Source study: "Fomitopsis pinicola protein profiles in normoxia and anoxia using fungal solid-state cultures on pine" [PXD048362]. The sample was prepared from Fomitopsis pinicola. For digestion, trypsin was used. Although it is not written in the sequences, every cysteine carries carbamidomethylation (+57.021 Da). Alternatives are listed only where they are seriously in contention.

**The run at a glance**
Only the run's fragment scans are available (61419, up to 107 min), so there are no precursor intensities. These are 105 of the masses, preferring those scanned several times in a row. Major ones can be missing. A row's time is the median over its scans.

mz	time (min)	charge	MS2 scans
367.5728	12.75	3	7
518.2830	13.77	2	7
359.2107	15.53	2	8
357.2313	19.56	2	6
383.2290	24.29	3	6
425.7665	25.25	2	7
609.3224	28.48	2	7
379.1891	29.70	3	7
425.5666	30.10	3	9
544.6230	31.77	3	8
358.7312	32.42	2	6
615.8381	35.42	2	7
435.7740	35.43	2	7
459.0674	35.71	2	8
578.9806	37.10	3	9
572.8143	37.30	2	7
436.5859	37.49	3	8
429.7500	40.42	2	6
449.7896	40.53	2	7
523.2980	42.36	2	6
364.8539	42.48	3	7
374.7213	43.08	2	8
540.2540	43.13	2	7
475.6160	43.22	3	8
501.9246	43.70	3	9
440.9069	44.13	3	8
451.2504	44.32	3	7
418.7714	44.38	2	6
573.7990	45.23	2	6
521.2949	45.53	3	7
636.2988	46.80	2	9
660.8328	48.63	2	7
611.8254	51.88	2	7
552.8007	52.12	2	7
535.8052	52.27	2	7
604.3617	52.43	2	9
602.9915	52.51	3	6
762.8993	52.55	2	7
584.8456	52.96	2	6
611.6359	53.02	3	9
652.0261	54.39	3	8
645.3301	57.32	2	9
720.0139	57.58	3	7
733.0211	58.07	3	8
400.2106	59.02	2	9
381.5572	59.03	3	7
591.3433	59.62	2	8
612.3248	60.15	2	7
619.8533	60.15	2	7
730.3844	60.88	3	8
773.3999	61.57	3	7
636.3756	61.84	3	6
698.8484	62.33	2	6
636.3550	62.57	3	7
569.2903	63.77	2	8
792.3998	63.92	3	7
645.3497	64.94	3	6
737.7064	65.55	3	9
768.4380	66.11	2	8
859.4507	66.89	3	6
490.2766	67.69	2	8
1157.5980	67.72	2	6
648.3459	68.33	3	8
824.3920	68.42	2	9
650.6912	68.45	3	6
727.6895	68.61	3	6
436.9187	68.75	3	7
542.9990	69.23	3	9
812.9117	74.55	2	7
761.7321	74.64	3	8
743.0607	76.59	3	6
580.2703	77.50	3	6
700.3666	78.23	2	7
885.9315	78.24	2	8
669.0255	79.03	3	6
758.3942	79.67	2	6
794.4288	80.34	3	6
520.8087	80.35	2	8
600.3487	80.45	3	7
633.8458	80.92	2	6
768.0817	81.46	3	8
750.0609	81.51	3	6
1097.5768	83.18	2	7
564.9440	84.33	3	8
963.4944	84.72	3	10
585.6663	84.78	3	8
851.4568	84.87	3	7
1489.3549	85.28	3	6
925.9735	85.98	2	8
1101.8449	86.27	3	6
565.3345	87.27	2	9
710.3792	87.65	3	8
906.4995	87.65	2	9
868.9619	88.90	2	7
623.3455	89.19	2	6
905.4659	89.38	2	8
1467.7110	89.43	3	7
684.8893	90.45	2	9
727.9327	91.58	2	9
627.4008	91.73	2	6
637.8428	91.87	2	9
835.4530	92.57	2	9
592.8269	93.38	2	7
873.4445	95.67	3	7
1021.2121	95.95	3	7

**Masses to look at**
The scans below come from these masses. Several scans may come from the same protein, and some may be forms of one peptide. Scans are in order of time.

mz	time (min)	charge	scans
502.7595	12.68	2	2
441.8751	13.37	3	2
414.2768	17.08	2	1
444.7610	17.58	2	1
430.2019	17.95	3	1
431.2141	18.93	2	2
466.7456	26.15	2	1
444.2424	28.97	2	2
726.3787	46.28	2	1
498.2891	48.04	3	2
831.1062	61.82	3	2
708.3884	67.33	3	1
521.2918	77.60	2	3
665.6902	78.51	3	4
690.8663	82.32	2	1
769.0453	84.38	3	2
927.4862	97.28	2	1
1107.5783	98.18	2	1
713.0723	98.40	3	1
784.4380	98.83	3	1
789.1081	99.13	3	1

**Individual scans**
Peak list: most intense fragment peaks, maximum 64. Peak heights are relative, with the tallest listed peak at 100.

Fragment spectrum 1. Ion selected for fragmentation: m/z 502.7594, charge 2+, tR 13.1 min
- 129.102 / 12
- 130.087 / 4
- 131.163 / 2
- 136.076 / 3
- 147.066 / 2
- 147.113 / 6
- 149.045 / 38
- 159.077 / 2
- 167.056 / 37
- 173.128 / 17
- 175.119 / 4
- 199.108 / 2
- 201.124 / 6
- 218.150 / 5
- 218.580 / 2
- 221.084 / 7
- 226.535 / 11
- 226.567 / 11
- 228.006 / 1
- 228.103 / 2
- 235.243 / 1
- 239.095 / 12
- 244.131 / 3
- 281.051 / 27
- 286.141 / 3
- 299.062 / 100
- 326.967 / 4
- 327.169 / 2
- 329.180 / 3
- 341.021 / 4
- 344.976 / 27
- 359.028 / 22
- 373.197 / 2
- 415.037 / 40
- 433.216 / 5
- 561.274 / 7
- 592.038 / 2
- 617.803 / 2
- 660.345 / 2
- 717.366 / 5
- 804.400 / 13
Proposed peptides:
1. SLSGVQSGGGR: 90%
Protein: Ribosome maturation protein SDO1/SBDS N-terminal domain-containing protein (FOMPIDRAFT_1025567, S8F2I9, Fomitopsis schrenkii)
Annotated peaks:
- 129.102 / 12 unassigned
- 130.087 / 4 unassigned
- 131.163 / 2 unassigned
- 136.076 / 3 unassigned
- 147.066 / 2 unassigned
- 147.113 / 6 unassigned
- 149.045 / 38 unassigned
- 159.077 / 2 unassigned
- 167.056 / 37 unassigned
- 173.128 / 17 a2
- 175.119 / 4 y1
- 199.108 / 2 unassigned
- 201.124 / 6 b2
- 218.150 / 5 unassigned
- 218.580 / 2 unassigned
- 221.084 / 7 unassigned
- 226.535 / 11 unassigned
- 226.567 / 11 unassigned
- 228.006 / 1 unassigned
- 228.103 / 2 unassigned
- 235.243 / 1 unassigned
- 239.095 / 12 unassigned
- 244.131 / 3 unassigned
- 281.051 / 27 unassigned
- 286.141 / 3 unassigned
- 299.062 / 100 unassigned
- 326.967 / 4 unassigned
- 327.169 / 2 b4-H2O
- 329.180 / 3 unassigned
- 341.021 / 4 unassigned
- 344.976 / 27 unassigned
- 359.028 / 22 unassigned
- 373.197 / 2 unassigned
- 415.037 / 40 unassigned
- 433.216 / 5 y5
- 561.274 / 7 y6
- 592.038 / 2 unassigned
- 617.803 / 2 unassigned
- 660.345 / 2 y7
- 717.366 / 5 y8
- 804.400 / 13 y9

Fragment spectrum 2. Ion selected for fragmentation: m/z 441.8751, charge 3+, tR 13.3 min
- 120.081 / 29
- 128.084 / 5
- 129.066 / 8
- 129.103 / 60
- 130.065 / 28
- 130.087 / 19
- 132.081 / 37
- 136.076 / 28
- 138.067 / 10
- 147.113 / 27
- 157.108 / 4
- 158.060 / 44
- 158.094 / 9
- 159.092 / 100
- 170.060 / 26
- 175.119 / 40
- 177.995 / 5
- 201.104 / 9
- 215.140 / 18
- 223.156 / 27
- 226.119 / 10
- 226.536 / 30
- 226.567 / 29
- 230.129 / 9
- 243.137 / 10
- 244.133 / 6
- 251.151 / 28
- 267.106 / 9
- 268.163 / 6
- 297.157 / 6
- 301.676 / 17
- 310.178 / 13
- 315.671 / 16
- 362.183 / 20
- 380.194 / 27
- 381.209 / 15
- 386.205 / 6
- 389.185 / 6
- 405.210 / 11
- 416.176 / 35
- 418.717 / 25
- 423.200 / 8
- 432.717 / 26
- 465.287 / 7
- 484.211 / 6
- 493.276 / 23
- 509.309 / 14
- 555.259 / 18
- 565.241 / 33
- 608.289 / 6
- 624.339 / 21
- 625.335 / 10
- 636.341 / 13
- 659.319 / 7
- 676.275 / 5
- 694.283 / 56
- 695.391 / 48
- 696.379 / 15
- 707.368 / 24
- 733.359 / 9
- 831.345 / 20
Proposed peptides:
1. HLEIHECTER: 99%
Protein: amidase (FOMPIDRAFT_1133016, S8DR45, Fomitopsis schrenkii)
Annotated peaks:
- 120.081 / 29 unassigned
- 128.084 / 5 unassigned
- 129.066 / 8 unassigned
- 129.103 / 60 unassigned
- 130.065 / 28 unassigned
- 130.087 / 19 unassigned
- 132.081 / 37 unassigned
- 136.076 / 28 unassigned
- 138.067 / 10 unassigned
- 147.113 / 27 unassigned
- 157.108 / 4 y1-H2O
- 158.060 / 44 unassigned
- 158.094 / 9 y1-NH3
- 159.092 / 100 unassigned
- 170.060 / 26 unassigned
- 175.119 / 40 y1
- 177.995 / 5 unassigned
- 201.104 / 9 unassigned
- 215.140 / 18 unassigned
- 223.156 / 27 a2
- 226.119 / 10 unassigned
- 226.536 / 30 unassigned
- 226.567 / 29 unassigned
- 230.129 / 9 unassigned
- 243.137 / 10 unassigned
- 244.133 / 6 unassigned
- 251.151 / 28 b2
- 267.106 / 9 unassigned
- 268.163 / 6 unassigned
- 297.157 / 6 unassigned
- 301.676 / 17 unassigned
- 310.178 / 13 unassigned
- 315.671 / 16 b5++
- 362.183 / 20 b3-H2O
- 380.194 / 27 b3
- 381.209 / 15 unassigned
- 386.205 / 6 unassigned
- 389.185 / 6 unassigned
- 405.210 / 11 y3
- 416.176 / 35 y6++
- 418.717 / 25 unassigned
- 423.200 / 8 unassigned
- 432.717 / 26 unassigned
- 465.287 / 7 unassigned
- 484.211 / 6 unassigned
- 493.276 / 23 b4
- 509.309 / 14 unassigned
- 555.259 / 18 unassigned
- 565.241 / 33 y4
- 608.289 / 6 unassigned
- 624.339 / 21 unassigned
- 625.335 / 10 unassigned
- 636.341 / 13 unassigned
- 659.319 / 7 unassigned
- 676.275 / 5 y5-H2O
- 694.283 / 56 y5
- 695.391 / 48 unassigned
- 696.379 / 15 unassigned
- 707.368 / 24 unassigned
- 733.359 / 9 unassigned
- 831.345 / 20 y6

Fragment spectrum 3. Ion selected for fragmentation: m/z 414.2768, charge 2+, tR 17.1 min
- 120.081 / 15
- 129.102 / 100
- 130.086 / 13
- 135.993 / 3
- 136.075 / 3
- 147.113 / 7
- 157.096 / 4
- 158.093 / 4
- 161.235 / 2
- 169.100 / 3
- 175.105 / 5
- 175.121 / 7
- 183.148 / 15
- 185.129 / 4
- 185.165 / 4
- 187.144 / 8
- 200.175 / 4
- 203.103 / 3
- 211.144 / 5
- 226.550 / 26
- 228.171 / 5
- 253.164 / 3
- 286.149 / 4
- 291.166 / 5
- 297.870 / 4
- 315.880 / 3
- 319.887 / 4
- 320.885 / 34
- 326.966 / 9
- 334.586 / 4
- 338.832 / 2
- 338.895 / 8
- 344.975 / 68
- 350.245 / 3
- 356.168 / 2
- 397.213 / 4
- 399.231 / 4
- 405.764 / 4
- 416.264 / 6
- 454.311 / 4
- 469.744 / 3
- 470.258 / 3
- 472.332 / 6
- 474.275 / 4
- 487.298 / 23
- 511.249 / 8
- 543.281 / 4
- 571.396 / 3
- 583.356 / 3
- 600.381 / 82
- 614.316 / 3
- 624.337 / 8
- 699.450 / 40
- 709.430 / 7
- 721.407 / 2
Proposed peptides:
1. KVLALRQ: 95%
Protein: Uncharacterized protein (FOMPIDRAFT_1022608, S8FNY3, Fomitopsis schrenkii)
Annotated peaks:
- 120.081 / 15 unassigned
- 129.102 / 100 unassigned
- 130.086 / 13 unassigned
- 135.993 / 3 unassigned
- 136.075 / 3 unassigned
- 147.113 / 7 unassigned
- 157.096 / 4 unassigned
- 158.093 / 4 unassigned
- 161.235 / 2 unassigned
- 169.100 / 3 unassigned
- 175.105 / 5 unassigned
- 175.121 / 7 unassigned
- 183.148 / 15 unassigned
- 185.129 / 4 unassigned
- 185.165 / 4 unassigned
- 187.144 / 8 unassigned
- 200.175 / 4 a2
- 203.103 / 3 unassigned
- 211.144 / 5 b2-NH3
- 226.550 / 26 unassigned
- 228.171 / 5 b2
- 253.164 / 3 unassigned
- 286.149 / 4 y2-NH3
- 291.166 / 5 unassigned
- 297.870 / 4 unassigned
- 315.880 / 3 unassigned
- 319.887 / 4 unassigned
- 320.885 / 34 unassigned
- 326.966 / 9 unassigned
- 334.586 / 4 unassigned
- 338.832 / 2 unassigned
- 338.895 / 8 unassigned
- 344.975 / 68 unassigned
- 350.245 / 3 unassigned
- 356.168 / 2 unassigned
- 397.213 / 4 unassigned
- 399.231 / 4 y3-NH3
- 405.764 / 4 p-NH3++
- 416.264 / 6 y3
- 454.311 / 4 internal-LALR
- 469.744 / 3 unassigned
- 470.258 / 3 unassigned
- 472.332 / 6 unassigned
- 474.275 / 4 unassigned
- 487.298 / 23 y4
- 511.249 / 8 unassigned
- 543.281 / 4 unassigned
- 571.396 / 3 unassigned
- 583.356 / 3 y5-NH3
- 600.381 / 82 y5
- 614.316 / 3 unassigned
- 624.337 / 8 unassigned
- 699.450 / 40 y6
- 709.430 / 7 unassigned
- 721.407 / 2 unassigned

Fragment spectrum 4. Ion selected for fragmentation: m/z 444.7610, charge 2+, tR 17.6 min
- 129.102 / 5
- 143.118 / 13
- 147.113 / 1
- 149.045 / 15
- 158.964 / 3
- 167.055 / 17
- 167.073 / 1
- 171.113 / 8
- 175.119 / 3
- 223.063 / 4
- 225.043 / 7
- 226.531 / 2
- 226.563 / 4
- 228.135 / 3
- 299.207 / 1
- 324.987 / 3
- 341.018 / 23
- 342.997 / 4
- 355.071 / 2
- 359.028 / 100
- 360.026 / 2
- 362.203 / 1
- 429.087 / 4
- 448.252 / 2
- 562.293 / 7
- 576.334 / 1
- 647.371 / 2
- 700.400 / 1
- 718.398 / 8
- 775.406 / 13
Proposed peptides:
1. AVAATLNTK: 90%
Protein: 26S proteasome subunit P45 (DAEQUDRAFT_397278, A0A165NTC5, Daedalea quercina)
Annotated peaks:
- 129.102 / 5 y1-H2O
- 143.118 / 13 a2
- 147.113 / 1 y1
- 149.045 / 15 unassigned
- 158.964 / 3 unassigned
- 167.055 / 17 unassigned
- 167.073 / 1 unassigned
- 171.113 / 8 b2
- 175.119 / 3 unassigned
- 223.063 / 4 unassigned
- 225.043 / 7 unassigned
- 226.531 / 2 unassigned
- 226.563 / 4 unassigned
- 228.135 / 3 unassigned
- 299.207 / 1 unassigned
- 324.987 / 3 unassigned
- 341.018 / 23 unassigned
- 342.997 / 4 unassigned
- 355.071 / 2 unassigned
- 359.028 / 100 unassigned
- 360.026 / 2 unassigned
- 362.203 / 1 y3
- 429.087 / 4 unassigned
- 448.252 / 2 unassigned
- 562.293 / 7 unassigned
- 576.334 / 1 y5
- 647.371 / 2 y6
- 700.400 / 1 y7-H2O
- 718.398 / 8 unassigned
- 775.406 / 13 unassigned

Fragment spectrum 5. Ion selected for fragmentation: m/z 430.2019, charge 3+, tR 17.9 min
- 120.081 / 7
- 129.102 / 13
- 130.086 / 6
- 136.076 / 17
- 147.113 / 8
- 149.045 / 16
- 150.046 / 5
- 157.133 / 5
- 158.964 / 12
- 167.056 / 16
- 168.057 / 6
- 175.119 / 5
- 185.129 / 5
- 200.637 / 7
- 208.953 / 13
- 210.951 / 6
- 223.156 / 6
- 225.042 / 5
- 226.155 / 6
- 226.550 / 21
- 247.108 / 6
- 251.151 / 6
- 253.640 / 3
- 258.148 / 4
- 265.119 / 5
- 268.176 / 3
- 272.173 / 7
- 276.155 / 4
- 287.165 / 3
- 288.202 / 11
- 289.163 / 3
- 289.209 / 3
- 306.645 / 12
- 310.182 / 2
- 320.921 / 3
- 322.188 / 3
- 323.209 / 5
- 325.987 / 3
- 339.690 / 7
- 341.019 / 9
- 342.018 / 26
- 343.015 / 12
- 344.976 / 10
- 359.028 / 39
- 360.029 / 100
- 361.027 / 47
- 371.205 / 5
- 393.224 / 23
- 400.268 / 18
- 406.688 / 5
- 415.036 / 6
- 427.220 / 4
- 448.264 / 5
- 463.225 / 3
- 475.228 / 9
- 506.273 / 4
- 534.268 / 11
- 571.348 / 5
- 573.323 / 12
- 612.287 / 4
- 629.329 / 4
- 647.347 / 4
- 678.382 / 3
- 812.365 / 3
Proposed peptides:
1. EYALAEHGEGGR: 90%
Protein: amidase (FOMPIDRAFT_1133016, S8DR45, Fomitopsis schrenkii)
Annotated peaks:
- 120.081 / 7 unassigned
- 129.102 / 13 unassigned
- 130.086 / 6 unassigned
- 136.076 / 17 imm(Y)
- 147.113 / 8 unassigned
- 149.045 / 16 unassigned
- 150.046 / 5 unassigned
- 157.133 / 5 unassigned
- 158.964 / 12 unassigned
- 167.056 / 16 unassigned
- 168.057 / 6 unassigned
- 175.119 / 5 y1
- 185.129 / 5 unassigned
- 200.637 / 7 unassigned
- 208.953 / 13 unassigned
- 210.951 / 6 unassigned
- 223.156 / 6 unassigned
- 225.042 / 5 unassigned
- 226.155 / 6 unassigned
- 226.550 / 21 unassigned
- 247.108 / 6 unassigned
- 251.151 / 6 unassigned
- 253.640 / 3 unassigned
- 258.148 / 4 unassigned
- 265.119 / 5 a2
- 268.176 / 3 unassigned
- 272.173 / 7 unassigned
- 276.155 / 4 unassigned
- 287.165 / 3 unassigned
- 288.202 / 11 unassigned
- 289.163 / 3 y3
- 289.209 / 3 unassigned
- 306.645 / 12 y6++
- 310.182 / 2 unassigned
- 320.921 / 3 unassigned
- 322.188 / 3 unassigned
- 323.209 / 5 unassigned
- 325.987 / 3 unassigned
- 339.690 / 7 unassigned
- 341.019 / 9 unassigned
- 342.018 / 26 unassigned
- 343.015 / 12 unassigned
- 344.976 / 10 unassigned
- 359.028 / 39 unassigned
- 360.029 / 100 unassigned
- 361.027 / 47 unassigned
- 371.205 / 5 unassigned
- 393.224 / 23 unassigned
- 400.268 / 18 unassigned
- 406.688 / 5 y8++
- 415.036 / 6 unassigned
- 427.220 / 4 unassigned
- 448.264 / 5 unassigned
- 463.225 / 3 y9++
- 475.228 / 9 y5
- 506.273 / 4 unassigned
- 534.268 / 11 unassigned
- 571.348 / 5 unassigned
- 573.323 / 12 unassigned
- 612.287 / 4 y6
- 629.329 / 4 unassigned
- 647.347 / 4 unassigned
- 678.382 / 3 unassigned
- 812.365 / 3 y8

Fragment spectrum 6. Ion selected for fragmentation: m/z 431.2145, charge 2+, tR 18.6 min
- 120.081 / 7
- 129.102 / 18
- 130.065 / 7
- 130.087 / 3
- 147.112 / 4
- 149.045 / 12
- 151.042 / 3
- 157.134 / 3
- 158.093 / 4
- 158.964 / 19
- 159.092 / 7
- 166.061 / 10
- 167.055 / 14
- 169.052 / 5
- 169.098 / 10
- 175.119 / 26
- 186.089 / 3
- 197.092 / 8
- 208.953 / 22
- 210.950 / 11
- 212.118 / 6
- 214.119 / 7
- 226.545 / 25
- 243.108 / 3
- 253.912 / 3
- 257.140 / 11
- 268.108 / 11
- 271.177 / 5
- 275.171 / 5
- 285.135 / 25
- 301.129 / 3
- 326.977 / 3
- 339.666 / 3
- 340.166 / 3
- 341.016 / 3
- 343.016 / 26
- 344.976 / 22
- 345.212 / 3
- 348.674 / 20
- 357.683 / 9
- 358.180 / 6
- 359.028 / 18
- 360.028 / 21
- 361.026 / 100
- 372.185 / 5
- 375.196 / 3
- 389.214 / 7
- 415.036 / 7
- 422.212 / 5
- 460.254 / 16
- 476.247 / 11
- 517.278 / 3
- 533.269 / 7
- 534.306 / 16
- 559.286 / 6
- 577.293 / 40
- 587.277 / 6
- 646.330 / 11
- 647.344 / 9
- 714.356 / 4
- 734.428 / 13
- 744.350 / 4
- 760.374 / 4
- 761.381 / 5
Proposed peptides: no peptide assigned

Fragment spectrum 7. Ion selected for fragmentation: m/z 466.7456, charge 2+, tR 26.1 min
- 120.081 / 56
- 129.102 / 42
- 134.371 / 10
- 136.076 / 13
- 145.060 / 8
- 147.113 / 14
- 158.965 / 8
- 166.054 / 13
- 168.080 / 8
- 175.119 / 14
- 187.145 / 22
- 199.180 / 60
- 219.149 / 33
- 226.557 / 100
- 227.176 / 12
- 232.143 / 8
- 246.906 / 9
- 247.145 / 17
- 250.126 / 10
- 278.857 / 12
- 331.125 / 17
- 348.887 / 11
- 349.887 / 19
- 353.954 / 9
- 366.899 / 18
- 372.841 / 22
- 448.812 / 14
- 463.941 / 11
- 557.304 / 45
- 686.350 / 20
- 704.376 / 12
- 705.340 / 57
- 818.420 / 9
Proposed peptides:
1. FVEPVEGR: 95%
Protein: Multidrug resistance-associated ABC transporter (FOMPIDRAFT_99465, S8FL88, Fomitopsis schrenkii)
Annotated peaks:
- 120.081 / 56 imm(F)
- 129.102 / 42 unassigned
- 134.371 / 10 unassigned
- 136.076 / 13 unassigned
- 145.060 / 8 unassigned
- 147.113 / 14 unassigned
- 158.965 / 8 unassigned
- 166.054 / 13 unassigned
- 168.080 / 8 unassigned
- 175.119 / 14 y1
- 187.145 / 22 unassigned
- 199.180 / 60 unassigned
- 219.149 / 33 a2
- 226.557 / 100 unassigned
- 227.176 / 12 unassigned
- 232.143 / 8 y2
- 246.906 / 9 unassigned
- 247.145 / 17 b2
- 250.126 / 10 unassigned
- 278.857 / 12 unassigned
- 331.125 / 17 unassigned
- 348.887 / 11 unassigned
- 349.887 / 19 unassigned
- 353.954 / 9 unassigned
- 366.899 / 18 unassigned
- 372.841 / 22 unassigned
- 448.812 / 14 unassigned
- 463.941 / 11 unassigned
- 557.304 / 45 y5
- 686.350 / 20 y6
- 704.376 / 12 unassigned
- 705.340 / 57 unassigned
- 818.420 / 9 unassigned

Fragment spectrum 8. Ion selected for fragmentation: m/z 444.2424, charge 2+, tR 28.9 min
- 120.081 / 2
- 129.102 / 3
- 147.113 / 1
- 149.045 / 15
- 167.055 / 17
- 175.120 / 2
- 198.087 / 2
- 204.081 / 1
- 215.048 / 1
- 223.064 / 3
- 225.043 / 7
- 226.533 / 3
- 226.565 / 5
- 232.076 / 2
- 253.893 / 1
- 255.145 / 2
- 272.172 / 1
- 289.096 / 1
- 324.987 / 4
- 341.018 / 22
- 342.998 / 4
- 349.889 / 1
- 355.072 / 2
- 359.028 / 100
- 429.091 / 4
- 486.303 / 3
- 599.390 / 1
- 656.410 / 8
Proposed peptides:
1. ACGLLTPR: 90%
Protein: amidase (FOMPIDRAFT_1133016, S8DR45, Fomitopsis schrenkii)
Annotated peaks:
- 120.081 / 2 unassigned
- 129.102 / 3 unassigned
- 147.113 / 1 unassigned
- 149.045 / 15 unassigned
- 167.055 / 17 unassigned
- 175.120 / 2 y1
- 198.087 / 2 unassigned
- 204.081 / 1 a2
- 215.048 / 1 unassigned
- 223.064 / 3 unassigned
- 225.043 / 7 unassigned
- 226.533 / 3 unassigned
- 226.565 / 5 unassigned
- 232.076 / 2 b2
- 253.893 / 1 unassigned
- 255.145 / 2 y2-NH3
- 272.172 / 1 y2
- 289.096 / 1 b3
- 324.987 / 4 unassigned
- 341.018 / 22 unassigned
- 342.998 / 4 unassigned
- 349.889 / 1 unassigned
- 355.072 / 2 unassigned
- 359.028 / 100 unassigned
- 429.091 / 4 unassigned
- 486.303 / 3 y4
- 599.390 / 1 y5
- 656.410 / 8 y6

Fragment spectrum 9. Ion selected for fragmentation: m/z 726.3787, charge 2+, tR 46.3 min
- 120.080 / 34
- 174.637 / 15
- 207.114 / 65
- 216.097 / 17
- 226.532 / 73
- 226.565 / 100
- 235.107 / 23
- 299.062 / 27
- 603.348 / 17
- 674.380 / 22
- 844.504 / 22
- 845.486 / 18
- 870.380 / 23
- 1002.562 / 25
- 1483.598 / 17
Proposed peptides:
1. SFNTGTGIAATNLGK: 90%
Protein: Ribosome maturation protein SDO1/SBDS N-terminal domain-containing protein (FOMPIDRAFT_1025567, S8F2I9, Fomitopsis schrenkii)
Annotated peaks:
- 120.080 / 34 imm(F)
- 174.637 / 15 unassigned
- 207.114 / 65 a2
- 216.097 / 17 internal-NT
- 226.532 / 73 unassigned
- 226.565 / 100 unassigned
- 235.107 / 23 b2
- 299.062 / 27 unassigned
- 603.348 / 17 y6
- 674.380 / 22 y7
- 844.504 / 22 y9
- 845.486 / 18 unassigned
- 870.380 / 23 unassigned
- 1002.562 / 25 y11
- 1483.598 / 17 unassigned

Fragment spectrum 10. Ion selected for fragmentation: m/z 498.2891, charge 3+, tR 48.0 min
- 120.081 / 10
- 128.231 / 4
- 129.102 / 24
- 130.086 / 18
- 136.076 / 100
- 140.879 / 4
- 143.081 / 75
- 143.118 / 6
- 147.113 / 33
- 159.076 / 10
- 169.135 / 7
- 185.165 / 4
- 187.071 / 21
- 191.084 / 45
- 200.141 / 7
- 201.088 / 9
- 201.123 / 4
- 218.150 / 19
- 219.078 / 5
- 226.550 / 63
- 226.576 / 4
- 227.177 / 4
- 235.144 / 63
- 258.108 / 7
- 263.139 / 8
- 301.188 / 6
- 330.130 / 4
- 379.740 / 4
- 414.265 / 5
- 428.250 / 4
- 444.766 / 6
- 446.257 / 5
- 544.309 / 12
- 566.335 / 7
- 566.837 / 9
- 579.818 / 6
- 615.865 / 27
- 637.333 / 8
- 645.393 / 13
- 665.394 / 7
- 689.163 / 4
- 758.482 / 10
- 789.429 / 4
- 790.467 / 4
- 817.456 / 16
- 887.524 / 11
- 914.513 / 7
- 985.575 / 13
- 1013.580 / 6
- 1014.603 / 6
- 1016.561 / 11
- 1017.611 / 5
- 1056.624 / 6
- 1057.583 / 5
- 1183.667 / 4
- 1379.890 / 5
Proposed peptides:
1. YVVSYRPTLPVAK: 99%
Protein: 26S proteasome subunit P45 (DAEQUDRAFT_397278, A0A165NTC5, Daedalea quercina)
Annotated peaks:
- 120.081 / 10 unassigned
- 128.231 / 4 unassigned
- 129.102 / 24 y1-H2O
- 130.086 / 18 y1-NH3
- 136.076 / 100 imm(Y)
- 140.879 / 4 unassigned
- 143.081 / 75 unassigned
- 143.118 / 6 unassigned
- 147.113 / 33 y1
- 159.076 / 10 unassigned
- 169.135 / 7 unassigned
- 185.165 / 4 unassigned
- 187.071 / 21 unassigned
- 191.084 / 45 unassigned
- 200.141 / 7 y2-H2O
- 201.088 / 9 unassigned
- 201.123 / 4 y2-NH3
- 218.150 / 19 y2
- 219.078 / 5 unassigned
- 226.550 / 63 unassigned
- 226.576 / 4 unassigned
- 227.177 / 4 unassigned
- 235.144 / 63 a2
- 258.108 / 7 unassigned
- 263.139 / 8 b2
- 301.188 / 6 unassigned
- 330.130 / 4 unassigned
- 379.740 / 4 unassigned
- 414.265 / 5 unassigned
- 428.250 / 4 unassigned
- 444.766 / 6 unassigned
- 446.257 / 5 unassigned
- 544.309 / 12 unassigned
- 566.335 / 7 y10++
- 566.837 / 9 y10++ isotope
- 579.818 / 6 b10-H2O++
- 615.865 / 27 y11++
- 637.333 / 8 unassigned
- 645.393 / 13 unassigned
- 665.394 / 7 y12++
- 689.163 / 4 unassigned
- 758.482 / 10 unassigned
- 789.429 / 4 unassigned
- 790.467 / 4 unassigned
- 817.456 / 16 unassigned
- 887.524 / 11 unassigned
- 914.513 / 7 unassigned
- 985.575 / 13 unassigned
- 1013.580 / 6 unassigned
- 1014.603 / 6 unassigned
- 1016.561 / 11 unassigned
- 1017.611 / 5 unassigned
- 1056.624 / 6 unassigned
- 1057.583 / 5 unassigned
- 1183.667 / 4 unassigned
- 1379.890 / 5 unassigned

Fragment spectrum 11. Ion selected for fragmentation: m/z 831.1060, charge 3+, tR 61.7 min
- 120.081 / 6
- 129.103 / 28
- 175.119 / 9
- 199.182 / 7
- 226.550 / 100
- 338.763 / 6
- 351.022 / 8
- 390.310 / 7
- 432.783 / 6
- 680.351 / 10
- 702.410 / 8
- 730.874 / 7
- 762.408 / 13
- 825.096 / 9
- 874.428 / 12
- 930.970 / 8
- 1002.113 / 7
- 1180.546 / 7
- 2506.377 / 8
Proposed peptides:
1. LIKEFLESATGPDNTLTKGDVSR: 90%
Protein: Heme haloperoxidase family profile domain-containing protein (FOMPIDRAFT_1048262, S8EAD3, Fomitopsis schrenkii)
Annotated peaks:
- 120.081 / 6 imm(F)
- 129.103 / 28 unassigned
- 175.119 / 9 y1
- 199.182 / 7 a2
- 226.550 / 100 unassigned
- 338.763 / 6 unassigned
- 351.022 / 8 unassigned
- 390.310 / 7 unassigned
- 432.783 / 6 unassigned
- 680.351 / 10 y13++
- 702.410 / 8 unassigned
- 730.874 / 7 y14++
- 762.408 / 13 y7
- 825.096 / 9 p-H2O+++
- 874.428 / 12 y17++
- 930.970 / 8 y18++
- 1002.113 / 7 unassigned
- 1180.546 / 7 unassigned
- 2506.377 / 8 unassigned

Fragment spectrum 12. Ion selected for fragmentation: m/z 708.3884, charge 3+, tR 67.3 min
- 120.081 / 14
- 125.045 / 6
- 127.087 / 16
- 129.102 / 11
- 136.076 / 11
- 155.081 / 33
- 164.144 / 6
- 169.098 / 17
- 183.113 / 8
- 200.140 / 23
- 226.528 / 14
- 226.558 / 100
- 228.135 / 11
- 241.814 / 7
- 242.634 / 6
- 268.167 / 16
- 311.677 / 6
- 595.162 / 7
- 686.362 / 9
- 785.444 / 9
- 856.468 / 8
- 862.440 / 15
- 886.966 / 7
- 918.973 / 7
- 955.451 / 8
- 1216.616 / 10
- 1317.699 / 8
Proposed peptides:
1. GPVPAVLTATSTATAVYYGRK: 90%
Protein: Uncharacterized protein (FOMPIDRAFT_1022608, S8FNY3, Fomitopsis schrenkii)
Annotated peaks:
- 120.081 / 14 unassigned
- 125.045 / 6 unassigned
- 127.087 / 16 a2
- 129.102 / 11 y1-H2O
- 136.076 / 11 imm(Y)
- 155.081 / 33 b2
- 164.144 / 6 unassigned
- 169.098 / 17 unassigned
- 183.113 / 8 unassigned
- 200.140 / 23 unassigned
- 226.528 / 14 unassigned
- 226.558 / 100 unassigned
- 228.135 / 11 unassigned
- 241.814 / 7 unassigned
- 242.634 / 6 unassigned
- 268.167 / 16 internal-VPA
- 311.677 / 6 unassigned
- 595.162 / 7 unassigned
- 686.362 / 9 y5
- 785.444 / 9 y6
- 856.468 / 8 y7
- 862.440 / 15 unassigned
- 886.966 / 7 y17++
- 918.973 / 7 unassigned
- 955.451 / 8 unassigned
- 1216.616 / 10 y11
- 1317.699 / 8 y12

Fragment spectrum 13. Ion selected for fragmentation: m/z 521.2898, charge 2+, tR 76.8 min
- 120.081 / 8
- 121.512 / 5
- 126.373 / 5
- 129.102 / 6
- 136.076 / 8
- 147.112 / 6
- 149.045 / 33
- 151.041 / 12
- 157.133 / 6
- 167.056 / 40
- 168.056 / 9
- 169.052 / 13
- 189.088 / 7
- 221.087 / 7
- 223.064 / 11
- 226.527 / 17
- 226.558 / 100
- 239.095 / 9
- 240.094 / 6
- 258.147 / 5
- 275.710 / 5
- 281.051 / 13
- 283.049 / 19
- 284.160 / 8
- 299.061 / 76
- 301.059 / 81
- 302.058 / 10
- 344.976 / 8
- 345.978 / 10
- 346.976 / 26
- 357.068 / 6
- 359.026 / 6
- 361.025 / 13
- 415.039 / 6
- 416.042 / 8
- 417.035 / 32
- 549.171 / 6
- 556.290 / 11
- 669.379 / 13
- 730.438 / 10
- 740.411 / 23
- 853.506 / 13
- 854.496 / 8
Proposed peptides:
1. STLALSFFR: 90%
Protein: Multidrug resistance-associated ABC transporter (FOMPIDRAFT_99465, S8FL88, Fomitopsis schrenkii)
Annotated peaks:
- 120.081 / 8 imm(F)
- 121.512 / 5 unassigned
- 126.373 / 5 unassigned
- 129.102 / 6 unassigned
- 136.076 / 8 unassigned
- 147.112 / 6 unassigned
- 149.045 / 33 unassigned
- 151.041 / 12 unassigned
- 157.133 / 6 unassigned
- 167.056 / 40 unassigned
- 168.056 / 9 unassigned
- 169.052 / 13 unassigned
- 189.088 / 7 b2
- 221.087 / 7 unassigned
- 223.064 / 11 unassigned
- 226.527 / 17 unassigned
- 226.558 / 100 unassigned
- 239.095 / 9 unassigned
- 240.094 / 6 unassigned
- 258.147 / 5 unassigned
- 275.710 / 5 unassigned
- 281.051 / 13 unassigned
- 283.049 / 19 unassigned
- 284.160 / 8 b3-H2O
- 299.061 / 76 unassigned
- 301.059 / 81 unassigned
- 302.058 / 10 unassigned
- 344.976 / 8 unassigned
- 345.978 / 10 unassigned
- 346.976 / 26 unassigned
- 357.068 / 6 unassigned
- 359.026 / 6 unassigned
- 361.025 / 13 unassigned
- 415.039 / 6 unassigned
- 416.042 / 8 unassigned
- 417.035 / 32 unassigned
- 549.171 / 6 unassigned
- 556.290 / 11 y4
- 669.379 / 13 y5
- 730.438 / 10 unassigned
- 740.411 / 23 y6
- 853.506 / 13 y7
- 854.496 / 8 unassigned

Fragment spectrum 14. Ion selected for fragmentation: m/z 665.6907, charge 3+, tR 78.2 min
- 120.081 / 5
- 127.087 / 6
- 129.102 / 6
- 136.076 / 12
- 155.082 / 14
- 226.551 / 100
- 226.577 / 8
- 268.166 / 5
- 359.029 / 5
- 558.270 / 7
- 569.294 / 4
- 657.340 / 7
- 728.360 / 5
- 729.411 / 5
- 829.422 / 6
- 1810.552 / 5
Against scan 12, this peptide measures about 128.09 Da lighter. The peaks in common include that scan's b2. Shifted by that mass: that scan's y5 to 558.27 (y4 here), y6 to 657.34 (y5 here).
Proposed peptides:
1. GPVPAVLTATSTATAVYYGR: 90%
Protein: Uncharacterized protein (FOMPIDRAFT_1022608, S8FNY3, Fomitopsis schrenkii)
Annotated peaks:
- 120.081 / 5 unassigned
- 127.087 / 6 a2
- 129.102 / 6 unassigned
- 136.076 / 12 imm(Y)
- 155.082 / 14 b2
- 226.551 / 100 unassigned
- 226.577 / 8 unassigned
- 268.166 / 5 internal-VPA
- 359.029 / 5 unassigned
- 558.270 / 7 y4
- 569.294 / 4 unassigned
- 657.340 / 7 y5
- 728.360 / 5 unassigned
- 729.411 / 5 unassigned
- 829.422 / 6 y7
- 1810.552 / 5 unassigned

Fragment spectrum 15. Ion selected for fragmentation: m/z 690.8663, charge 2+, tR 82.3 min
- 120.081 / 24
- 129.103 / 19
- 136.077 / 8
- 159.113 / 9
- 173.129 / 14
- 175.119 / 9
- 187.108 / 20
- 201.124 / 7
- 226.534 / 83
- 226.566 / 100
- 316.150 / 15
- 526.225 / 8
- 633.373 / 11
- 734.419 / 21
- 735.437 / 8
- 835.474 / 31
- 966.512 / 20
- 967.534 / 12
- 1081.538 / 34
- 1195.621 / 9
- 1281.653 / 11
Proposed peptides:
1. VSLDMTTLTIMR: 99%
Protein: 26S proteasome subunit P45 (DAEQUDRAFT_397278, A0A165NTC5, Daedalea quercina)
Annotated peaks:
- 120.081 / 24 unassigned
- 129.103 / 19 unassigned
- 136.077 / 8 unassigned
- 159.113 / 9 a2
- 173.129 / 14 unassigned
- 175.119 / 9 y1
- 187.108 / 20 b2
- 201.124 / 7 unassigned
- 226.534 / 83 unassigned
- 226.566 / 100 unassigned
- 316.150 / 15 internal-SLD
- 526.225 / 8 unassigned
- 633.373 / 11 y5
- 734.419 / 21 y6
- 735.437 / 8 unassigned
- 835.474 / 31 y7
- 966.512 / 20 y8
- 967.534 / 12 unassigned
- 1081.538 / 34 y9
- 1195.621 / 9 unassigned
- 1281.653 / 11 y11

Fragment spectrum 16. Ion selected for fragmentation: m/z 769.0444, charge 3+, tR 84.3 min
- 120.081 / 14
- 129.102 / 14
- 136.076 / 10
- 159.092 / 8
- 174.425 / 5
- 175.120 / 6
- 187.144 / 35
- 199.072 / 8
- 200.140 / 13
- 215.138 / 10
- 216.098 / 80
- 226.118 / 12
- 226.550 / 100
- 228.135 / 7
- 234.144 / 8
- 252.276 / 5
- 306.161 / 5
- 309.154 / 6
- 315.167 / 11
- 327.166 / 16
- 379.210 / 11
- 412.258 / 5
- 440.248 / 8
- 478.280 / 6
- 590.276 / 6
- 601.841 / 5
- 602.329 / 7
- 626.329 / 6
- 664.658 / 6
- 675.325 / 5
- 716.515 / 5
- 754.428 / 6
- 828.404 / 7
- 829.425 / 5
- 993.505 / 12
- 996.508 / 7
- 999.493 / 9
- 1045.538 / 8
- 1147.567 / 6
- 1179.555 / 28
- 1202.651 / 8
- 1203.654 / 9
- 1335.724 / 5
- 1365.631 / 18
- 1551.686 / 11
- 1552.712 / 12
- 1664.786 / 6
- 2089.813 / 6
Proposed peptides:
1. TNVPQTLWWGETYNHVFGR: 99%
Protein: amidase (FOMPIDRAFT_1133016, S8DR45, Fomitopsis schrenkii)
Annotated peaks:
- 120.081 / 14 imm(F)
- 129.102 / 14 unassigned
- 136.076 / 10 imm(Y)
- 159.092 / 8 imm(W)
- 174.425 / 5 unassigned
- 175.120 / 6 y1
- 187.144 / 35 unassigned
- 199.072 / 8 b2-NH3
- 200.140 / 13 unassigned
- 215.138 / 10 unassigned
- 216.098 / 80 b2
- 226.118 / 12 unassigned
- 226.550 / 100 unassigned
- 228.135 / 7 unassigned
- 234.144 / 8 unassigned
- 252.276 / 5 unassigned
- 306.161 / 5 unassigned
- 309.154 / 6 internal-PQT-H2O
- 315.167 / 11 b3
- 327.166 / 16 internal-PQT
- 379.210 / 11 y3
- 412.258 / 5 unassigned
- 440.248 / 8 internal-PQTL
- 478.280 / 6 y4
- 590.276 / 6 y10++
- 601.841 / 5 unassigned
- 602.329 / 7 unassigned
- 626.329 / 6 internal-PQTLW
- 664.658 / 6 unassigned
- 675.325 / 5 unassigned
- 716.515 / 5 unassigned
- 754.428 / 6 unassigned
- 828.404 / 7 unassigned
- 829.425 / 5 unassigned
- 993.505 / 12 y8
- 996.508 / 7 unassigned
- 999.493 / 9 unassigned
- 1045.538 / 8 unassigned
- 1147.567 / 6 unassigned
- 1179.555 / 28 y10
- 1202.651 / 8 unassigned
- 1203.654 / 9 unassigned
- 1335.724 / 5 unassigned
- 1365.631 / 18 y11
- 1551.686 / 11 y12
- 1552.712 / 12 unassigned
- 1664.786 / 6 y13
- 2089.813 / 6 unassigned

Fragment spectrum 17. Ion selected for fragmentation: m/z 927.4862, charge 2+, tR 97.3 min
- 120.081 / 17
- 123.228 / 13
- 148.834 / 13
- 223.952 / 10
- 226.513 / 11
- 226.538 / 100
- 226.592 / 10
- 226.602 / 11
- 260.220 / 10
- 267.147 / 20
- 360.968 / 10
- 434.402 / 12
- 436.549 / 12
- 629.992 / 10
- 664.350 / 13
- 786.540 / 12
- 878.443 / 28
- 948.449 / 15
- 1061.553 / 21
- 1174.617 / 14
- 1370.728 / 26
Proposed peptides:
1. FFSTPVIILNSIDACR selected as M+1: 90%
Protein: Cytochrome P450 (FOMPIDRAFT_1170091, S8DRX1, Fomitopsis schrenkii)
Annotated peaks:
- 120.081 / 17 imm(F)
- 123.228 / 13 unassigned
- 148.834 / 13 unassigned
- 223.952 / 10 unassigned
- 226.513 / 11 unassigned
- 226.538 / 100 unassigned
- 226.592 / 10 unassigned
- 226.602 / 11 unassigned
- 260.220 / 10 unassigned
- 267.147 / 20 a2
- 360.968 / 10 unassigned
- 434.402 / 12 unassigned
- 436.549 / 12 unassigned
- 629.992 / 10 unassigned
- 664.350 / 13 unassigned
- 786.540 / 12 unassigned
- 878.443 / 28 unassigned
- 948.449 / 15 y8
- 1061.553 / 21 y9
- 1174.617 / 14 y10
- 1370.728 / 26 y12

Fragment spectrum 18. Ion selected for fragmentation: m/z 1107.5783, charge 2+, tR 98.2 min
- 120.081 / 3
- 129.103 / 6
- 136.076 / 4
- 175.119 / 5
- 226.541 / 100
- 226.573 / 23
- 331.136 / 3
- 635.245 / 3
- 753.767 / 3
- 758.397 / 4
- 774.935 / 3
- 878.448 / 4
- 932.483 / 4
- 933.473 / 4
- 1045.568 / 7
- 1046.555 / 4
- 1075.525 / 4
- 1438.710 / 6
Proposed peptides: unassigned

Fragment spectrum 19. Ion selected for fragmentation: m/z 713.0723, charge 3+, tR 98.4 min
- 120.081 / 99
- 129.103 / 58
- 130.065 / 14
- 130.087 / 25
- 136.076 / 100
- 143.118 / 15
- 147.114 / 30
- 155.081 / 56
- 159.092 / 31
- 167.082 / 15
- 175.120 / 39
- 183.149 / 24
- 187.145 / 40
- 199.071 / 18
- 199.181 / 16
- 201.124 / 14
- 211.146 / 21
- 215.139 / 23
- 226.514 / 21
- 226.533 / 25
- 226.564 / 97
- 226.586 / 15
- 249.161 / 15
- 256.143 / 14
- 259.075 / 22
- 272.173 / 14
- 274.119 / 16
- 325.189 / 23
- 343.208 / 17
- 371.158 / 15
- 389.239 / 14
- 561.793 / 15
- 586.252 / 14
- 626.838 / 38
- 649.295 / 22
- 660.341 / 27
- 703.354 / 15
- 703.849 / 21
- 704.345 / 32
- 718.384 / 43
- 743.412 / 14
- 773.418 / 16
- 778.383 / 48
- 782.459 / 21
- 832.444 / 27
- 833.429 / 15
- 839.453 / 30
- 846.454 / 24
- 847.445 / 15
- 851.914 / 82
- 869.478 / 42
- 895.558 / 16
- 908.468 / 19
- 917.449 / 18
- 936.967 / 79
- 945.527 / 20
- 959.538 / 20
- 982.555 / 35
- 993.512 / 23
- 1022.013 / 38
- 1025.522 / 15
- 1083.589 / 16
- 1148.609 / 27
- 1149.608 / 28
Proposed peptides:
1. ELREVIELPLLNPELFGR: 75%
2. something else: 25%
Protein: 26S proteasome subunit P45 (DAEQUDRAFT_397278, A0A165NTC5, Daedalea quercina), if the peptide is right
Annotated peaks:
- 120.081 / 99 imm(F)
- 129.103 / 58 unassigned
- 130.065 / 14 unassigned
- 130.087 / 25 unassigned
- 136.076 / 100 unassigned
- 143.118 / 15 unassigned
- 147.114 / 30 unassigned
- 155.081 / 56 unassigned
- 159.092 / 31 unassigned
- 167.082 / 15 unassigned
- 175.120 / 39 y1
- 183.149 / 24 unassigned
- 187.145 / 40 unassigned
- 199.071 / 18 unassigned
- 199.181 / 16 unassigned
- 201.124 / 14 unassigned
- 211.146 / 21 unassigned
- 215.139 / 23 a2
- 226.514 / 21 unassigned
- 226.533 / 25 unassigned
- 226.564 / 97 unassigned
- 226.586 / 15 unassigned
- 249.161 / 15 unassigned
- 256.143 / 14 unassigned
- 259.075 / 22 unassigned
- 272.173 / 14 unassigned
- 274.119 / 16 unassigned
- 325.189 / 23 unassigned
- 343.208 / 17 unassigned
- 371.158 / 15 unassigned
- 389.239 / 14 unassigned
- 561.793 / 15 unassigned
- 586.252 / 14 unassigned
- 626.838 / 38 unassigned
- 649.295 / 22 unassigned
- 660.341 / 27 unassigned
- 703.354 / 15 unassigned
- 703.849 / 21 unassigned
- 704.345 / 32 unassigned
- 718.384 / 43 y6
- 743.412 / 14 unassigned
- 773.418 / 16 unassigned
- 778.383 / 48 unassigned
- 782.459 / 21 unassigned
- 832.444 / 27 y7
- 833.429 / 15 unassigned
- 839.453 / 30 unassigned
- 846.454 / 24 unassigned
- 847.445 / 15 unassigned
- 851.914 / 82 unassigned
- 869.478 / 42 b7
- 895.558 / 16 unassigned
- 908.468 / 19 unassigned
- 917.449 / 18 unassigned
- 936.967 / 79 unassigned
- 945.527 / 20 y8
- 959.538 / 20 unassigned
- 982.555 / 35 b8
- 993.512 / 23 unassigned
- 1022.013 / 38 unassigned
- 1025.522 / 15 unassigned
- 1083.589 / 16 unassigned
- 1148.609 / 27 unassigned
- 1149.608 / 28 unassigned

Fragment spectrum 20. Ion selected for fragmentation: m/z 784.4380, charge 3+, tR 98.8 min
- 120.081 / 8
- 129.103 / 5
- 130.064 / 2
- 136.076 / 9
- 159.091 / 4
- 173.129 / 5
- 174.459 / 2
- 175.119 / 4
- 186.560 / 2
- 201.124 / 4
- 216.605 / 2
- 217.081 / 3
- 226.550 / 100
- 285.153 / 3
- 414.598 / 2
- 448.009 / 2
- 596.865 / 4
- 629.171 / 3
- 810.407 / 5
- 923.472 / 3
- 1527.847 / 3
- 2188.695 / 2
Proposed peptides:
1. SIPSLVAGVTVGALYLYSANSIR: 60%
2. something else: 40%
Protein: Uncharacterized protein (FOMPIDRAFT_1022608, S8FNY3, Fomitopsis schrenkii), if the peptide is right
Annotated peaks:
- 120.081 / 8 unassigned
- 129.103 / 5 unassigned
- 130.064 / 2 unassigned
- 136.076 / 9 imm(Y)
- 159.091 / 4 unassigned
- 173.129 / 5 a2
- 174.459 / 2 unassigned
- 175.119 / 4 y1
- 186.560 / 2 unassigned
- 201.124 / 4 b2
- 216.605 / 2 unassigned
- 217.081 / 3 unassigned
- 226.550 / 100 unassigned
- 285.153 / 3 unassigned
- 414.598 / 2 unassigned
- 448.009 / 2 unassigned
- 596.865 / 4 unassigned
- 629.171 / 3 unassigned
- 810.407 / 5 y7
- 923.472 / 3 unassigned
- 1527.847 / 3 y14
- 2188.695 / 2 unassigned

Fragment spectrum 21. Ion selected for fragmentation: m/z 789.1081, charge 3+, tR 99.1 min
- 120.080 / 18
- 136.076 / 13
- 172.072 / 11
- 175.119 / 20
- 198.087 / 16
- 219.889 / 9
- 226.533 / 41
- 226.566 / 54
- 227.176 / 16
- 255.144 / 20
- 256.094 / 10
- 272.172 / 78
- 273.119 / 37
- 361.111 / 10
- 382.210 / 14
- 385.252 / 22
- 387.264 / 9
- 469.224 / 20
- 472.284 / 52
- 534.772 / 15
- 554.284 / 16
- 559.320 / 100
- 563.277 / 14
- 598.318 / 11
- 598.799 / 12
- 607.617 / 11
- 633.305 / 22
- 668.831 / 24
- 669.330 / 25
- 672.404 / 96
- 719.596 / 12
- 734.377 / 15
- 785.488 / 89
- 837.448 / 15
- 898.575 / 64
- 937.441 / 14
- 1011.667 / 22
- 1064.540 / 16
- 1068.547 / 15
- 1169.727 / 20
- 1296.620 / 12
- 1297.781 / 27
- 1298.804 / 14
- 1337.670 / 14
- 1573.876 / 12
Proposed peptides:
1. NGTPNGLETALGASALLLLSSLPR: 99%
Protein: Uncharacterized protein (FOMPIDRAFT_1022608, S8FNY3, Fomitopsis schrenkii)
Annotated peaks:
- 120.080 / 18 unassigned
- 136.076 / 13 unassigned
- 172.072 / 11 b2
- 175.119 / 20 y1
- 198.087 / 16 unassigned
- 219.889 / 9 unassigned
- 226.533 / 41 unassigned
- 226.566 / 54 unassigned
- 227.176 / 16 internal-LL
- 255.144 / 20 y2-NH3
- 256.094 / 10 b3-NH3
- 272.172 / 78 y2
- 273.119 / 37 b3
- 361.111 / 10 unassigned
- 382.210 / 14 internal-PNGL
- 385.252 / 22 y3
- 387.264 / 9 unassigned
- 469.224 / 20 unassigned
- 472.284 / 52 y4
- 534.772 / 15 unassigned
- 554.284 / 16 unassigned
- 559.320 / 100 y5
- 563.277 / 14 unassigned
- 598.318 / 11 unassigned
- 598.799 / 12 unassigned
- 607.617 / 11 unassigned
- 633.305 / 22 unassigned
- 668.831 / 24 unassigned
- 669.330 / 25 unassigned
- 672.404 / 96 y6
- 719.596 / 12 unassigned
- 734.377 / 15 unassigned
- 785.488 / 89 y7
- 837.448 / 15 unassigned
- 898.575 / 64 y8
- 937.441 / 14 b10-H2O
- 1011.667 / 22 unassigned
- 1064.540 / 16 unassigned
- 1068.547 / 15 unassigned
- 1169.727 / 20 y11
- 1296.620 / 12 unassigned
- 1297.781 / 27 y13
- 1298.804 / 14 unassigned
- 1337.670 / 14 unassigned
- 1573.876 / 12 unassigned

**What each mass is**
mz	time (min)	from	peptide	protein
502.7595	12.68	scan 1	SLSGVQSGGGR	Ribosome maturation protein SDO1/SBDS N-terminal domain-containing protein (S8F2I9)
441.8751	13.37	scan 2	HLEIHECTER	amidase (S8DR45)
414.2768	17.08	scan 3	KVLALRQ	Uncharacterized protein (S8FNY3)
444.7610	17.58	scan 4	AVAATLNTK	26S proteasome subunit P45 (A0A165NTC5)
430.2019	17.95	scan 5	EYALAEHGEGGR	amidase (S8DR45)
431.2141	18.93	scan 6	unknown	-
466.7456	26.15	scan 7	FVEPVEGR	Multidrug resistance-associated ABC transporter (S8FL88)
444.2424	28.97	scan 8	ACGLLTPR	amidase (S8DR45)
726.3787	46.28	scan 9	SFNTGTGIAATNLGK	Ribosome maturation protein SDO1/SBDS N-terminal domain-containing protein (S8F2I9)
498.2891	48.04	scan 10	YVVSYRPTLPVAK	26S proteasome subunit P45 (A0A165NTC5)
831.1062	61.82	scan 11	LIKEFLESATGPDNTLTKGDVSR	Heme haloperoxidase family profile domain-containing protein (S8EAD3)
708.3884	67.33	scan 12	GPVPAVLTATSTATAVYYGRK	Uncharacterized protein (S8FNY3)
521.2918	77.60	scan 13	STLALSFFR	Multidrug resistance-associated ABC transporter (S8FL88)
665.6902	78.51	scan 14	GPVPAVLTATSTATAVYYGR	Uncharacterized protein (S8FNY3)
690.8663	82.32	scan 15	VSLDMTTLTIMR	26S proteasome subunit P45 (A0A165NTC5)
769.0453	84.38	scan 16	TNVPQTLWWGETYNHVFGR	amidase (S8DR45)
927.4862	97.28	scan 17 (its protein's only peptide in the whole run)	FFSTPVIILNSIDACR selected as M+1	Cytochrome P450 (S8DRX1) (rests on one peptide)
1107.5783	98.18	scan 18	unknown	-
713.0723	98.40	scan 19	ELREVIELPLLNPELFGR (uncertain)	26S proteasome subunit P45 (A0A165NTC5), if the peptide is right
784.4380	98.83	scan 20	SIPSLVAGVTVGALYLYSANSIR (uncertain)	Uncharacterized protein (S8FNY3), if the peptide is right
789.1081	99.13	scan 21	NGTPNGLETALGASALLLLSSLPR	Uncharacterized protein (S8FNY3)

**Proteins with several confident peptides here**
- Scans 1 and 9: 2 peptides of Ribosome maturation protein SDO1/SBDS N-terminal domain-containing protein (FOMPIDRAFT_1025567, S8F2I9, Fomitopsis schrenkii). These scans cover residues 96-110 and 121-131 of its 131 residues.
- Scans 2, 5, 8 and 16: 4 peptides of amidase (FOMPIDRAFT_1133016, S8DR45, Fomitopsis schrenkii). These scans cover residues 45-52, 177-195, 310-321 and 365-374 of its 567 residues.
- Scans 3, 12, 14 and 21: 4 peptides of Uncharacterized protein (FOMPIDRAFT_1022608, S8FNY3, Fomitopsis schrenkii). These scans cover residues 49-72 and 76-102 of its 102 residues. Scan 20 may belong here too.
- Scans 4, 10 and 15: 3 peptides of 26S proteasome subunit P45 (DAEQUDRAFT_397278, A0A165NTC5, Daedalea quercina). These scans cover residues 90-102, 109-120 and 197-205 of its 399 residues. Scan 19 may belong here too.
- Scans 7 and 13: 2 peptides of Multidrug resistance-associated ABC transporter (FOMPIDRAFT_99465, S8FL88, Fomitopsis schrenkii). These scans cover residues 1367-1383 of its 1588 residues.